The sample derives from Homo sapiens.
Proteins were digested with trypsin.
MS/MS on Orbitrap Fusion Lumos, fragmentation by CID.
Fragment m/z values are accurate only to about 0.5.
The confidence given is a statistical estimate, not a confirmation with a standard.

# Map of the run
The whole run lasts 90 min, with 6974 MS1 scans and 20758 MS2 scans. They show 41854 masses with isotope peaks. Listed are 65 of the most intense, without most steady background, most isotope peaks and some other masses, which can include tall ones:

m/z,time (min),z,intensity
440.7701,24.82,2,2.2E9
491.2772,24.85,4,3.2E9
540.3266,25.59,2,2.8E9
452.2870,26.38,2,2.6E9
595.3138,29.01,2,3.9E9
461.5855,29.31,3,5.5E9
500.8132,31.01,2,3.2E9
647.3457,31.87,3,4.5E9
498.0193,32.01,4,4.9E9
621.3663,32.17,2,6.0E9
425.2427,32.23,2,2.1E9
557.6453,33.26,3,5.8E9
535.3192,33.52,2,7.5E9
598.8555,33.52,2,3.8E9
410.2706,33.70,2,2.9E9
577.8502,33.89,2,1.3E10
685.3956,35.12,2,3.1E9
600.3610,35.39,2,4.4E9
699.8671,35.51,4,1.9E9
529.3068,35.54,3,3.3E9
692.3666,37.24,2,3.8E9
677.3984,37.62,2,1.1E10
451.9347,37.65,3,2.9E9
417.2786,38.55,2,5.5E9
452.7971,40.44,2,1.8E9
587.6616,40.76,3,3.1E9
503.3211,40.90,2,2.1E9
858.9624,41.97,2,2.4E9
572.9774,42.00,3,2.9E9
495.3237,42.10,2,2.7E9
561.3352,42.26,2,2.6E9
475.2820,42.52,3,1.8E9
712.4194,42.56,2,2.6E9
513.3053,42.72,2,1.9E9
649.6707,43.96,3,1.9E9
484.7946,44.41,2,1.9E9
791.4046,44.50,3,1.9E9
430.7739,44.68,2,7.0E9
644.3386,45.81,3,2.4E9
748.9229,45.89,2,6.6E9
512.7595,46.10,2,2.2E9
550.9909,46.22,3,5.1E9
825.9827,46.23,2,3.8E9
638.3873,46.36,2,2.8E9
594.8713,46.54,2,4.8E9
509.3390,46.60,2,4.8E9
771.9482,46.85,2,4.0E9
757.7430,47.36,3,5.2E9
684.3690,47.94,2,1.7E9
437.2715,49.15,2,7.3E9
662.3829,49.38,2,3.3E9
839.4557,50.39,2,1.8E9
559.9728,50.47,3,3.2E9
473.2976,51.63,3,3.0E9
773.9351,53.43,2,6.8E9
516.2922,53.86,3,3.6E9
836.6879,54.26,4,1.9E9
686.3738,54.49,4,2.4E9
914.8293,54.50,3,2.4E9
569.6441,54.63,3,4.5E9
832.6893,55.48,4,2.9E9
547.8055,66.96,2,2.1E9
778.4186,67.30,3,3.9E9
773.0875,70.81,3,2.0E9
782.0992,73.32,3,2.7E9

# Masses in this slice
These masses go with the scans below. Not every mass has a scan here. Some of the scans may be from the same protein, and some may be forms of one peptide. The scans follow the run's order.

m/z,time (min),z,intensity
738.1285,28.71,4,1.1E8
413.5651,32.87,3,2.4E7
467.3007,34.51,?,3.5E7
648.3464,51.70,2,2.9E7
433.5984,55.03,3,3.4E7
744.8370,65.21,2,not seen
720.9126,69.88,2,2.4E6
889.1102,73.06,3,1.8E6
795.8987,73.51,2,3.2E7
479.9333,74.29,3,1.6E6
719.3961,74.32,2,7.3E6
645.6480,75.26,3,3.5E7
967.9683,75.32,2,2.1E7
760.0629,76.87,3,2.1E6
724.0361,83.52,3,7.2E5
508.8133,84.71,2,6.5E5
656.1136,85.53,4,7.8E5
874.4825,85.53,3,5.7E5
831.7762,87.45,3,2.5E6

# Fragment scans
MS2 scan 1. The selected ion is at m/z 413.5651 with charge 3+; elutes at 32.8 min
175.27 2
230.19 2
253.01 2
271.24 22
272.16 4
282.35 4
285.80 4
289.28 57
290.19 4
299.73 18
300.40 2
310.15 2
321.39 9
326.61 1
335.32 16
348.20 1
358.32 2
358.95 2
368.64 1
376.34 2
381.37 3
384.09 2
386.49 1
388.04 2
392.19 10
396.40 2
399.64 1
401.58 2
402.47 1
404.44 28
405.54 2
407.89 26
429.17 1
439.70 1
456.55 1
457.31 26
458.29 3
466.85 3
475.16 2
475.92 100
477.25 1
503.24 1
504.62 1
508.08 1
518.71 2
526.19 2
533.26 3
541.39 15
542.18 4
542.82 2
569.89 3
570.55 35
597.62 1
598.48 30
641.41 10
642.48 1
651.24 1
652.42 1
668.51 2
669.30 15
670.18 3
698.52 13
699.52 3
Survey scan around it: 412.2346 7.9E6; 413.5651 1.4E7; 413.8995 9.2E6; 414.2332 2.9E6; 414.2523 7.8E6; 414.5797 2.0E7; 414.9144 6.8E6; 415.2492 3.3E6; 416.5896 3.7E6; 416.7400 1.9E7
ID: [TMT6plex]-AGVLAGHDNR
Conf.: 99%
Peak labels: 289.28: y2, 404.44: y3, 541.39: y4, 598.48: y5, 299.73: y5(2+), 669.30: y6, 335.32: y6(2+), 392.19: y7(2+), 457.31: b3, 570.55: b4, 641.41: b5, 321.39: b5(2+), 698.52: b6, 475.92: b8(2+), 466.85: b8-18(2+), 271.24: y2-18 or y4(2+), 407.89: prec-18(3+), 405.54: y3 M+1, 458.29: b3 M+1, 642.48: b5 M+1, 670.18: y6 M+1, 699.52: b6 M+1

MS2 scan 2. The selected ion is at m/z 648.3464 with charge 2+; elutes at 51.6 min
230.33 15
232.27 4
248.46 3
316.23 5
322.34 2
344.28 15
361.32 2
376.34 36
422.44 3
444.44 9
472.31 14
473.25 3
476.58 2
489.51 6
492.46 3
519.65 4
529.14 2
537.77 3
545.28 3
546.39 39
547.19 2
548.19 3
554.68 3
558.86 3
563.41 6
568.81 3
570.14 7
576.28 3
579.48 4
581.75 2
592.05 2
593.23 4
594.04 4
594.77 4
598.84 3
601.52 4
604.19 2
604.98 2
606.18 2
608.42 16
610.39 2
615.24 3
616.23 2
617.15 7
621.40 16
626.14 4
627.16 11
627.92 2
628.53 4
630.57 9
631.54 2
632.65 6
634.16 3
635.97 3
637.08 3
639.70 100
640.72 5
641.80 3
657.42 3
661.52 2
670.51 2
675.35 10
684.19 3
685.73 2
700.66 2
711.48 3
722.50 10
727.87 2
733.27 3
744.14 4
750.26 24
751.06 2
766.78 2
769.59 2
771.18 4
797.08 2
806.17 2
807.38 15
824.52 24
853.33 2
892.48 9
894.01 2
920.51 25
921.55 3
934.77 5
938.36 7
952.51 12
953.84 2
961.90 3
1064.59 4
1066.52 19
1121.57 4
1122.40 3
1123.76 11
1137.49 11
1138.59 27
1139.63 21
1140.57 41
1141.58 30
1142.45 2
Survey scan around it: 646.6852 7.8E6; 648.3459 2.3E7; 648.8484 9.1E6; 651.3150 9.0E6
ID: [TMT6plex]-NQC[Methylthio]EGIK[TMT6plex]
Conf.: 99%
Peak labels: 376.34: y1, 489.51: y2, 546.39: y3, 675.35: y4, 824.52: y5, 952.51: y6, 344.28: b1, 472.31: b2, 621.40: b3, 750.26: b4, 807.38: b5, 920.51: b6, 657.42: y4-18, 316.23: a1, 444.44: a2, 593.23: a3, 892.48: a6, 639.70: prec-18(2+), 473.25: b2 M+1, 547.19: y3 M+1, 921.55: b6 M+1

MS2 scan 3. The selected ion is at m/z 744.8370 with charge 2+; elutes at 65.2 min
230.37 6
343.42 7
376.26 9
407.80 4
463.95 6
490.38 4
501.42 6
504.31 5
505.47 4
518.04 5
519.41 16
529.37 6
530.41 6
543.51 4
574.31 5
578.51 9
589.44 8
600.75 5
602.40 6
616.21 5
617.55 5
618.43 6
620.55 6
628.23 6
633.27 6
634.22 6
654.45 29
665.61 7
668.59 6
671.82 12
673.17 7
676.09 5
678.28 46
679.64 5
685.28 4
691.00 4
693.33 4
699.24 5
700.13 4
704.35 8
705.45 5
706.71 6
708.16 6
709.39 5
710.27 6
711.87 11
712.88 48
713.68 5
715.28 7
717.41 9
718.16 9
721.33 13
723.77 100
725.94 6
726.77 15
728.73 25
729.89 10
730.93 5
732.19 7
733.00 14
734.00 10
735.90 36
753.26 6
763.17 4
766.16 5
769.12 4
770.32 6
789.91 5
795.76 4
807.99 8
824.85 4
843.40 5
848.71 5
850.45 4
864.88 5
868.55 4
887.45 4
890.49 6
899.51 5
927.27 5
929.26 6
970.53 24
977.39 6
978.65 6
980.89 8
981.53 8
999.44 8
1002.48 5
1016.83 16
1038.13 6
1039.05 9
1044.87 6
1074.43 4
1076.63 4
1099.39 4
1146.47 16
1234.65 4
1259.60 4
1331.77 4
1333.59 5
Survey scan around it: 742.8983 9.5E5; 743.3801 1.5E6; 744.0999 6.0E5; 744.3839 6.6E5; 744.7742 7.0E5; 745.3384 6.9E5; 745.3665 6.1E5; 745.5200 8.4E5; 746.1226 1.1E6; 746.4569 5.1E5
ID: [TMT6plex]-IFC[Methylthio]SEDEQSR
Conf.: 90%
Peak labels: 519.41: y4, 850.45: y7, 999.44: y8, 1146.47: y9, 343.42: b1, 490.38: b2, 970.53: b6, 501.42: y4-18, 981.53: y8-18, 735.90: prec-18(2+)

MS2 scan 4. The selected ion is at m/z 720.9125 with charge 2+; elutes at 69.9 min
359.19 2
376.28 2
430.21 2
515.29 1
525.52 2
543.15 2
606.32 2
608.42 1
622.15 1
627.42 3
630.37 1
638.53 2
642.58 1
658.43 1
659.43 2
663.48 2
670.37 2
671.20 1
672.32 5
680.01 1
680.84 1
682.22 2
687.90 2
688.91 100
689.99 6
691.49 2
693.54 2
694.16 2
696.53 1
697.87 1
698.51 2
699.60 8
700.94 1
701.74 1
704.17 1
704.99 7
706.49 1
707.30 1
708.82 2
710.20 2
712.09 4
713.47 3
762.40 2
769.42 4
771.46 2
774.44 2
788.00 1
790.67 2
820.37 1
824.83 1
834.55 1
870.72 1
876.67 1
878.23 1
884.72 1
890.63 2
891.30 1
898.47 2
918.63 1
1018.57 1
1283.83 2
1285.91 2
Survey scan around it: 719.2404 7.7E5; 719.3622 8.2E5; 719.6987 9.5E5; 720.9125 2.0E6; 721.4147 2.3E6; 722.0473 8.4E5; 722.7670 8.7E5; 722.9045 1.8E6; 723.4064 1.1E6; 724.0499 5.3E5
ID: [TMT6plex]-EAIEVFM[Oxidation]K[TMT6plex]
Conf.: 90%
Peak labels: 376.28: y1, 670.37: y3, 769.42: y4, 672.32: b4, 712.09: prec-18(2+), 671.20: y3 M+1

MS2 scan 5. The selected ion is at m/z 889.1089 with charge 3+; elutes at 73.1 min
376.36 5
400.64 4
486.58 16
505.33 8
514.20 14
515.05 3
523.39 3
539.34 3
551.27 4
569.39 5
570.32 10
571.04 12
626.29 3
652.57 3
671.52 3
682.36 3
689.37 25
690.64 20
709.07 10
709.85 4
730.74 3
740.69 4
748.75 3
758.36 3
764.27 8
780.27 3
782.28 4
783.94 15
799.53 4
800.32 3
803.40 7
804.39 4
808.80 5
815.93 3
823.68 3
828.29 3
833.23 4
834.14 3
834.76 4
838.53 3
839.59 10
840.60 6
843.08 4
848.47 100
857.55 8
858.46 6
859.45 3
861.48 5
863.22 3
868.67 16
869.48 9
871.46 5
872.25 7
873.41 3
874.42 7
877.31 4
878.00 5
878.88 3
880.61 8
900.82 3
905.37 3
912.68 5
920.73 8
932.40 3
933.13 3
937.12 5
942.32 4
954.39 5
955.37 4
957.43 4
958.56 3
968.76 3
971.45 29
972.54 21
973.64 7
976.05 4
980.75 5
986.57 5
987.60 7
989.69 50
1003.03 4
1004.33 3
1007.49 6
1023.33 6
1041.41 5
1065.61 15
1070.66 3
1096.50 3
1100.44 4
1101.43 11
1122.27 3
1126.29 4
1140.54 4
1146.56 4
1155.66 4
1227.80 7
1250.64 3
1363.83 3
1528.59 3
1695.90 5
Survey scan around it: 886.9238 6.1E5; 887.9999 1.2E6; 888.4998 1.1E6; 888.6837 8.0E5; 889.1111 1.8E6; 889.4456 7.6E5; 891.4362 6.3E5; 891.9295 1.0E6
ID: [TMT6plex]-AHTPYINIYNC[Methylthio]EPANPSEK[TMT6plex]
Conf.: 99%
Peak labels: 376.36: y1, 505.33: y2, 689.37: y4, 803.40: y5, 874.42: y6, 971.45: y7, 486.58: y7(2+), 1100.44: y8, 682.36: y10(2+), 539.34: b3, 799.53: b5, 514.20: b7(2+), 570.32: b8(2+), 709.07: b10(2+), 857.55: y6-17, 868.67: y13-18(2+) or y13-17(2+), 804.39: y5 M+1, 972.54: y7 M+1

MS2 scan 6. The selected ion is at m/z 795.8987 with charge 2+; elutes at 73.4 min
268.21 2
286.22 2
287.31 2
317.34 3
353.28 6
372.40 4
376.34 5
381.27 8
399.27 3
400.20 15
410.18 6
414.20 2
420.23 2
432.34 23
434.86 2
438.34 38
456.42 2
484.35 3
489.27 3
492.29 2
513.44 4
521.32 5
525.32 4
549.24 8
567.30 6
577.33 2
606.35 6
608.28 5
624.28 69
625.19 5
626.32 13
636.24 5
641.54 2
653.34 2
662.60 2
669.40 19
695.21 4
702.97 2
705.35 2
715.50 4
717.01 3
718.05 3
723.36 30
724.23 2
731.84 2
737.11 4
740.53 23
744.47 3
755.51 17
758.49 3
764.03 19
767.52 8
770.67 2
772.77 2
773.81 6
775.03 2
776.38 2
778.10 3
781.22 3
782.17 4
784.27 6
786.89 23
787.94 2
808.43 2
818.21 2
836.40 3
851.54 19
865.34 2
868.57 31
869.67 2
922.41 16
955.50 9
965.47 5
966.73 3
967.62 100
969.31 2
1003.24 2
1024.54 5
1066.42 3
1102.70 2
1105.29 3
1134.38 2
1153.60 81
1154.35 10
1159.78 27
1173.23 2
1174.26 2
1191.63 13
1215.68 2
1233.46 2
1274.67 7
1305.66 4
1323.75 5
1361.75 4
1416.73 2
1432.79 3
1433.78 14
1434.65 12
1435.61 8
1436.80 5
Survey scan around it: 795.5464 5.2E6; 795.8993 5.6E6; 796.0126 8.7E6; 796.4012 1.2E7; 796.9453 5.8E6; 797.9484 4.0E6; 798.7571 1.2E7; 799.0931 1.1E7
ID: [TMT6plex]-SDGFSIETC[Methylthio]K[TMT6plex]
Conf.: 99%
Peak labels: 376.34: y1, 525.32: y2, 626.32: y3, 755.51: y4, 868.57: y5, 955.50: y6, 1159.78: y8, 1274.67: y9, 317.34: b1, 432.34: b2, 489.27: b3, 723.36: b5, 836.40: b6, 965.47: b7, 1215.68: b9, 851.54: y5-17, 705.35: b5-18, 786.89: prec-18(2+), 724.23: b5 M+1, 869.67: y5 M+1

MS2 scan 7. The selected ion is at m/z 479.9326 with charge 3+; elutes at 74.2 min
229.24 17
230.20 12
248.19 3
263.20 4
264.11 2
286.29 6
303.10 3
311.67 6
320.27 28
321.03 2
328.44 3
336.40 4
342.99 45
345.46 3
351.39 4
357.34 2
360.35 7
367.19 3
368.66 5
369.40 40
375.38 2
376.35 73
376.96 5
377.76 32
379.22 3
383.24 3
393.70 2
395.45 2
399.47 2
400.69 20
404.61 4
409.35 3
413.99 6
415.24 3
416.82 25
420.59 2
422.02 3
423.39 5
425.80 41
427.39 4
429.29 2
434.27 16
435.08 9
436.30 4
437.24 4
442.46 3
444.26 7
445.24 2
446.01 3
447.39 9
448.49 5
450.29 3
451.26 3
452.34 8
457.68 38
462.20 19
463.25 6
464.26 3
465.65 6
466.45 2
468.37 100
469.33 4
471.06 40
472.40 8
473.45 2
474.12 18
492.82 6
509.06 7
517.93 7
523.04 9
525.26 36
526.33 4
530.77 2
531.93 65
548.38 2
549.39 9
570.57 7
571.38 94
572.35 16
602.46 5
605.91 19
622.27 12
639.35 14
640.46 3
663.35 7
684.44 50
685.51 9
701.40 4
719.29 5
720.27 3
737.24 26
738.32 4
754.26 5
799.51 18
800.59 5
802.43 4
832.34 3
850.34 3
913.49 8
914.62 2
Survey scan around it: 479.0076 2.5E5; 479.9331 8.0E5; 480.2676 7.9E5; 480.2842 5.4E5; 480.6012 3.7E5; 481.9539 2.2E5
ID: [TMT6plex]-ELVLDNC[Methylthio]K[TMT6plex]
Conf.: 98%
Peak labels: 376.35: y1, 525.26: y2, 639.35: y3, 320.27: y3(2+), 377.76: y4(2+), 434.27: y5(2+), 472.40: b2, 571.38: b3, 684.44: b4, 342.99: b4(2+), 799.51: b5, 400.69: b5(2+), 913.49: b6, 457.68: b6(2+), 531.93: b7(2+), 622.27: y3-17, 523.04: b7-18(2+), 474.12: prec-18(3+), 473.45: b2 M+1, 526.33: y2 M+1, 572.35: b3 M+1, 640.46: y3 M+1, 685.51: b4 M+1, 800.59: b5 M+1, 914.62: b6 M+1

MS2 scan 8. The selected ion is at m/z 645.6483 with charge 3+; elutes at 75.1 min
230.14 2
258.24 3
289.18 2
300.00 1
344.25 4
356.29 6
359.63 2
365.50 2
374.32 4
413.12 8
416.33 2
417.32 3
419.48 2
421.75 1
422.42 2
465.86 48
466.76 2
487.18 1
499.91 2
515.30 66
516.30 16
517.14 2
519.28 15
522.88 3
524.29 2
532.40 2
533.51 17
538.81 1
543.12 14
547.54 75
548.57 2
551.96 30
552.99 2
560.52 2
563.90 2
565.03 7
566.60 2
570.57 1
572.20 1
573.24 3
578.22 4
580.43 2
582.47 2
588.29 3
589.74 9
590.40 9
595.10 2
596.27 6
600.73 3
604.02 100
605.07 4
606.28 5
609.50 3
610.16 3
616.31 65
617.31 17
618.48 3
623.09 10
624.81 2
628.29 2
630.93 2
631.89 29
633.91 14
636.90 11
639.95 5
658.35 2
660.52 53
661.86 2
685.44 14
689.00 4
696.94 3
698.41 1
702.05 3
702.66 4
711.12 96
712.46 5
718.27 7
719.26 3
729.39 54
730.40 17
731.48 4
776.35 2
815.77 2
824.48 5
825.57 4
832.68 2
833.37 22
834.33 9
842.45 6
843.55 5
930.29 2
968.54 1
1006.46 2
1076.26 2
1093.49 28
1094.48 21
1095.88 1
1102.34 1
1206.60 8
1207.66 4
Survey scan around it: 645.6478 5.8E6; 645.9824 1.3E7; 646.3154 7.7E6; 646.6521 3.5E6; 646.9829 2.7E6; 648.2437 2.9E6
ID: [TMT6plex]-NPC[Methylthio]QDPYILTPENR
Conf.: 99%
Peak labels: 515.30: y4, 258.24: y4(2+), 616.31: y5, 729.39: y6, 842.45: y7, 551.96: y9(2+), 609.50: y10(2+), 344.25: b1, 590.40: b3, 718.27: b4, 833.37: b5, 465.86: b6(2+), 1093.49: b7, 547.54: b7(2+), 1206.60: b8, 604.02: b8(2+), 660.52: b9(2+), 711.12: b10(2+), 712.46: y6-17, 573.24: b3-17, 516.30: y4 M+1, 617.31: y5 M+1, 719.26: b4 M+1, 730.40: y6 M+1, 834.33: b5 M+1, 1094.48: b7 M+1, 1207.66: b8 M+1

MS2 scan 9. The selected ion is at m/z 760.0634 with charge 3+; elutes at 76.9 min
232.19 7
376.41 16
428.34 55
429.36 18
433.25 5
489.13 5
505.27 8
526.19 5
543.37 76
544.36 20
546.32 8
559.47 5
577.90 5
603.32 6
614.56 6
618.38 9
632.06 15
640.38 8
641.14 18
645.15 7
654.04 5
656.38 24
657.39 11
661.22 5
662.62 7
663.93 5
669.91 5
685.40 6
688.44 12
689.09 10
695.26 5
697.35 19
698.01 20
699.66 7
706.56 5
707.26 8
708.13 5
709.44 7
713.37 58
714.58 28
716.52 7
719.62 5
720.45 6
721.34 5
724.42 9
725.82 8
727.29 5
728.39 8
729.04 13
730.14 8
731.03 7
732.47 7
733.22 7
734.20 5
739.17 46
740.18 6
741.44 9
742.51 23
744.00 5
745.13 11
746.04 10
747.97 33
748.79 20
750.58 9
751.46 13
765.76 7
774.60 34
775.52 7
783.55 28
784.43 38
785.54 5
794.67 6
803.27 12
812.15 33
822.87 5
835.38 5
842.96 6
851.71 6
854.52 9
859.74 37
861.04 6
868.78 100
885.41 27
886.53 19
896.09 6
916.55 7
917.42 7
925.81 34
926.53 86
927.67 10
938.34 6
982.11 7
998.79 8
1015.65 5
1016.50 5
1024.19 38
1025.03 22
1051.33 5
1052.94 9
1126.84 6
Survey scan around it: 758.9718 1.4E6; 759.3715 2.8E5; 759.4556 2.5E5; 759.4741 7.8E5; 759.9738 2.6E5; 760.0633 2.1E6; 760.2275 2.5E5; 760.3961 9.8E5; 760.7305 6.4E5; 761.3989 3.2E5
ID: K[TMT6plex]AC[Methylthio]GDSTLTQITAGLDPVGR
Conf.: 98%
Peak labels: 232.19: y2, 428.34: y4, 543.37: y5, 656.38: y6, 713.37: y7, 784.43: y8, 885.41: y9, 614.56: y12(2+), 938.34: b7, 641.14: b10(2+), 697.35: b11(2+), 747.97: b12(2+), 783.55: b13(2+), 812.15: b14(2+), 868.78: b15(2+), 1024.19: b18(2+), 1052.94: b19(2+), 618.38: b4-17, 632.06: b10-18(2+), 688.44: b11-18(2+), 739.17: b12-18(2+), 774.60: b13-18(2+), 925.81: y18(2+) or b16(2+), 544.36: y5 M+1, 657.39: y6 M+1, 785.54: y8 M+1, 886.53: y9 M+1

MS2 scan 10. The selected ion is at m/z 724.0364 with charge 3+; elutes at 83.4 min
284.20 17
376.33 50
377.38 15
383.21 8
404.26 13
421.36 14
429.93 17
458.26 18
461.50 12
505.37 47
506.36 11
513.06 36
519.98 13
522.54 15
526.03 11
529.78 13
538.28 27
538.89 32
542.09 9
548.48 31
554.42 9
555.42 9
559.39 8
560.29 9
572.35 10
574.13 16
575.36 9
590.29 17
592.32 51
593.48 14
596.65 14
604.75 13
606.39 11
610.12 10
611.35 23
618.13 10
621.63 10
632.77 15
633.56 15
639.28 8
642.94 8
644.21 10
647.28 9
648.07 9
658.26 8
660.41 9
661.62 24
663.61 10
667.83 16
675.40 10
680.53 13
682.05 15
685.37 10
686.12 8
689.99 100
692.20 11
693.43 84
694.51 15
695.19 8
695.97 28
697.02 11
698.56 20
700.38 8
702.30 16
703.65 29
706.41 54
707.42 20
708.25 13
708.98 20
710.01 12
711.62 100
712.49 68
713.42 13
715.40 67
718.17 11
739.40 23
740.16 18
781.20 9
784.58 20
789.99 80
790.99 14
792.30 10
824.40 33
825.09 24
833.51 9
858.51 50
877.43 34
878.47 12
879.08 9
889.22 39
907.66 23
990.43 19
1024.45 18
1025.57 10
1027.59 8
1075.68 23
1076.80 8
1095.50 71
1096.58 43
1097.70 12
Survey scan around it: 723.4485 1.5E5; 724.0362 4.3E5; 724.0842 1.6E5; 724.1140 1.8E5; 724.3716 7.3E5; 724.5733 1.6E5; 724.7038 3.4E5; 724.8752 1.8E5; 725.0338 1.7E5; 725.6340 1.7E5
ID: [TMT6plex]-LGN[Deamidated]NC[Methylthio]VFAPADVTSEK[TMT6plex]
Conf.: 50%
Next best: [TMT6plex]-LGNN[Deamidated]C[Methylthio]VFAPADVTSEK[TMT6plex] [45%]
Peak labels, taking the likeliest candidate: 376.33: y1, 505.37: y2, 592.32: y3, 693.43: y4, 907.66: y6, 1075.68: y8, 538.28: y8(2+), 647.28: y10(2+), 877.43: b6, 1024.45: b7, 1095.50: b8, 548.48: b8(2+), 689.99: b11(2+), 739.40: b12(2+), 789.99: b13(2+), 833.51: b14(2+), 675.40: y4-18, 639.28: y10-17(2+), 611.35: b4-18, 824.40: b14-18(2+), 889.22: b15-18(2+), 377.38: y1 M+1, 506.36: y2 M+1, 593.48: y3 M+1, 694.51: y4 M+1, 878.47: b6 M+1, 1025.57: b7 M+1, 1076.80: y8 M+1, 1096.58: b8 M+1

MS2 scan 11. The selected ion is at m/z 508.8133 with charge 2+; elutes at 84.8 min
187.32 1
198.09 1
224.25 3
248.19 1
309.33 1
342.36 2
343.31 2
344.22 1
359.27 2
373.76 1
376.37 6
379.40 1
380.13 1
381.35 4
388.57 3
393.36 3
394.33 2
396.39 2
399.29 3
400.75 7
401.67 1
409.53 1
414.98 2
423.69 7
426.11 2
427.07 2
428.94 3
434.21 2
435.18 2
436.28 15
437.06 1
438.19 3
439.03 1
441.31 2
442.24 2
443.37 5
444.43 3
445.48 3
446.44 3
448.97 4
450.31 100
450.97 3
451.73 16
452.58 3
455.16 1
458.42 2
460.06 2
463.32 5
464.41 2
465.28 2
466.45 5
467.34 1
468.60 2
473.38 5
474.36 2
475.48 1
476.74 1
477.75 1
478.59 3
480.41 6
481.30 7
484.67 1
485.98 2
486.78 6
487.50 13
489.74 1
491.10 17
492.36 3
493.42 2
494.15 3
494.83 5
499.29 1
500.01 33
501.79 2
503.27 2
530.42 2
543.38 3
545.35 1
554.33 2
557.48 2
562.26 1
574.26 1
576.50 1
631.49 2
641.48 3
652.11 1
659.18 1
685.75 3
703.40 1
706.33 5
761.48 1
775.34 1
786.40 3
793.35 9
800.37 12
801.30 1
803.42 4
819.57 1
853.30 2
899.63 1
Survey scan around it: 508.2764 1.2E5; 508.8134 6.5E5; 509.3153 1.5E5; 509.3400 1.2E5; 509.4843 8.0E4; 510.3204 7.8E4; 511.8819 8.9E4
ID: not identified

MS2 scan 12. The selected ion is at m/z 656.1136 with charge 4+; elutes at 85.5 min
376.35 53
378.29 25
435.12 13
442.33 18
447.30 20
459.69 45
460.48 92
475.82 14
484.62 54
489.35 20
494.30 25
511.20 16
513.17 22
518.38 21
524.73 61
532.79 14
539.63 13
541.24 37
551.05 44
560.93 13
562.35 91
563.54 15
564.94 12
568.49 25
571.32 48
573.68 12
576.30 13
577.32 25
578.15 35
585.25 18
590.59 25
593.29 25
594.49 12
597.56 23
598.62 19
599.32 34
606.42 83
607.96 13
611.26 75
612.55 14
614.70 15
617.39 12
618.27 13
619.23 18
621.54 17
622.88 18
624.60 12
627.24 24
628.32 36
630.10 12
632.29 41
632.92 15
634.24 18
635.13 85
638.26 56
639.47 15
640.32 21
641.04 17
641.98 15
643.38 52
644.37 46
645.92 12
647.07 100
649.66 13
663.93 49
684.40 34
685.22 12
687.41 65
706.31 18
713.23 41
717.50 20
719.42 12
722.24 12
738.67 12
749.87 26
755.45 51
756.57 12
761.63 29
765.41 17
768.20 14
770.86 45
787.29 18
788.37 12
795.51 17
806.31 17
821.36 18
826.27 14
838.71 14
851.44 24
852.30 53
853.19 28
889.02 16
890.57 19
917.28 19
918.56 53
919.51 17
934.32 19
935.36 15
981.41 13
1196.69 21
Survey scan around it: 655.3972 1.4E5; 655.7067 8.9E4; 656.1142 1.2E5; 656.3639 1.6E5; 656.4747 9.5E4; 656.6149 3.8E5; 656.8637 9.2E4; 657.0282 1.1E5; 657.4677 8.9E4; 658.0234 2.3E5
ID: [TMT6plex]-DLLIAYYDVDYEK[TMT6plex]N[Deamidated]AK[TMT6plex]
Conf.: 98%
Peak labels: 376.35: y1, 447.30: y2, 562.35: y3, 460.48: y4(2+), 606.42: y6(2+), 663.93: y7(2+), 713.23: y8(2+), 770.86: y9(2+), 647.07: y12(3+), 571.32: b3, 755.45: b5, 918.56: b6, 1196.69: b8, 599.32: b8(2+), 890.57: a6, 684.40: b4 or y13(3+), 852.30: b12(2+) or y10(2+), 563.54: y3 M+1, 756.57: b5 M+1

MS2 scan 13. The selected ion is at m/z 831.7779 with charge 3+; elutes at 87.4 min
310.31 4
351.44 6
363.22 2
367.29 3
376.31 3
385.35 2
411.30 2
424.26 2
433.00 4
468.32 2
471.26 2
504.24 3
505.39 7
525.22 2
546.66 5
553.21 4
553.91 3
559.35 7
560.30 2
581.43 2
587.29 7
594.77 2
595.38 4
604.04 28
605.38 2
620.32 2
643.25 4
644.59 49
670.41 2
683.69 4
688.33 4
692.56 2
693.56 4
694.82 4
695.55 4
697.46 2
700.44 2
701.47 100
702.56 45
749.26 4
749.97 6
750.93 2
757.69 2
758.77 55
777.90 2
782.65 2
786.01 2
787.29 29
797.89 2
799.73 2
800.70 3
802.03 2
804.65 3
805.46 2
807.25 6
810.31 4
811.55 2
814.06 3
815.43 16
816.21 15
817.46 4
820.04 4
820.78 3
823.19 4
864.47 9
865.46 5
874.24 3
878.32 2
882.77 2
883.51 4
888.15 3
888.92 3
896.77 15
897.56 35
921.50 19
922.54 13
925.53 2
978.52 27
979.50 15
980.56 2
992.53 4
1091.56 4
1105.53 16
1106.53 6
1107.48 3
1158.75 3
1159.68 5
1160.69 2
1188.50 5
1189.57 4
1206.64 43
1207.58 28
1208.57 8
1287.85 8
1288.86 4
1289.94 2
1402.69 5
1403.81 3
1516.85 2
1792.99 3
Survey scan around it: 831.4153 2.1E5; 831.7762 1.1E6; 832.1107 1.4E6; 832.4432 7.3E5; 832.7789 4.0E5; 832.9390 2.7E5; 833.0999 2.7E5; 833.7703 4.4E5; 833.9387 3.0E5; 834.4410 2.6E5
ID: [TMT6plex]-IQC[Methylthio]EENLTPVIGGYPVEK[TMT6plex]
Conf.: 99%
Peak labels: 376.31: y1, 505.39: y2, 701.47: y4, 864.47: y5, 921.50: y6, 978.52: y7, 1091.56: y8, 1287.85: y10, 644.59: y10(2+), 694.82: y11(2+), 620.32: b3, 878.32: b5, 992.53: b6, 1105.53: b7, 1206.64: b8, 604.04: b8(2+), 1402.69: b10, 758.77: b11(2+), 787.29: b12(2+), 815.43: b13(2+), 1792.99: b14, 896.77: b14(2+), 1188.50: b8-18, 777.90: b12-18(2+), 702.56: y4 M+1, 865.46: y5 M+1, 922.54: y6 M+1, 979.50: y7 M+1, 1106.53: b7 M+1, 1207.58: b8 M+1, 1288.86: y10 M+1, 1403.81: b10 M+1

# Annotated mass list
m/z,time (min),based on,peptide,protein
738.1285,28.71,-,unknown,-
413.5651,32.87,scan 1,[TMT6plex]-AGVLAGHDNR,GNB2 (or a close relative)
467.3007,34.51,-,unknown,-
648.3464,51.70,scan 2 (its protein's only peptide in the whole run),[TMT6plex]-NQC[Methylthio]EGIK[TMT6plex],XPO1 (rests on one peptide)
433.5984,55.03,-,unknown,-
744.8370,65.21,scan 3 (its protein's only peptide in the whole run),[TMT6plex]-IFC[Methylthio]SEDEQSR,GRB7 (rests on one peptide)
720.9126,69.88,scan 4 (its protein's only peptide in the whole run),[TMT6plex]-EAIEVFM[Oxidation]K[TMT6plex],GBP2 (or a close relative) (rests on one peptide)
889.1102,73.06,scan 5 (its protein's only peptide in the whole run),[TMT6plex]-AHTPYINIYNC[Methylthio]EPANPSEK[TMT6plex],MS4A1 (rests on one peptide)
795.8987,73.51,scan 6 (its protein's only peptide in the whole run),[TMT6plex]-SDGFSIETC[Methylthio]K[TMT6plex],CAPN2 (rests on one peptide)
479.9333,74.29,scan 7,[TMT6plex]-ELVLDNC[Methylthio]K[TMT6plex],ANP32B
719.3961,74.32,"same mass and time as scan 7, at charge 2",[TMT6plex]-ELVLDNC[Methylthio]K[TMT6plex],ANP32B
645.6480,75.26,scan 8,[TMT6plex]-NPC[Methylthio]QDPYILTPENR,EFEMP1
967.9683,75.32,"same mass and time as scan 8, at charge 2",[TMT6plex]-NPC[Methylthio]QDPYILTPENR,EFEMP1
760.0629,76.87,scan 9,K[TMT6plex]AC[Methylthio]GDSTLTQITAGLDPVGR,GNB2
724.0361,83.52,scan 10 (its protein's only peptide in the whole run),[TMT6plex]-LGN[Deamidated]NC[Methylthio]VFAPADVTSEK[TMT6plex] (site uncertain),HSD17B10 (rests on one peptide)
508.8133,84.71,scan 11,unknown,-
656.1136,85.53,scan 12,[TMT6plex]-DLLIAYYDVDYEK[TMT6plex]N[Deamidated]AK[TMT6plex],PDIA3
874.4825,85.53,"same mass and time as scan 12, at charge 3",[TMT6plex]-DLLIAYYDVDYEK[TMT6plex]N[Deamidated]AK[TMT6plex],PDIA3
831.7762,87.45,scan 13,[TMT6plex]-IQC[Methylthio]EENLTPVIGGYPVEK[TMT6plex],CRTAP

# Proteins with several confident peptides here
- Scans 1 and 9: 2 peptides of Guanine nucleotide-binding protein G(I)/G(S)/G(T) subunit beta-2 (GNB2, P62879). These scans cover residues 23-42 and 305-314 of its 340 residues. 1 of the peptides could also come from a close relative.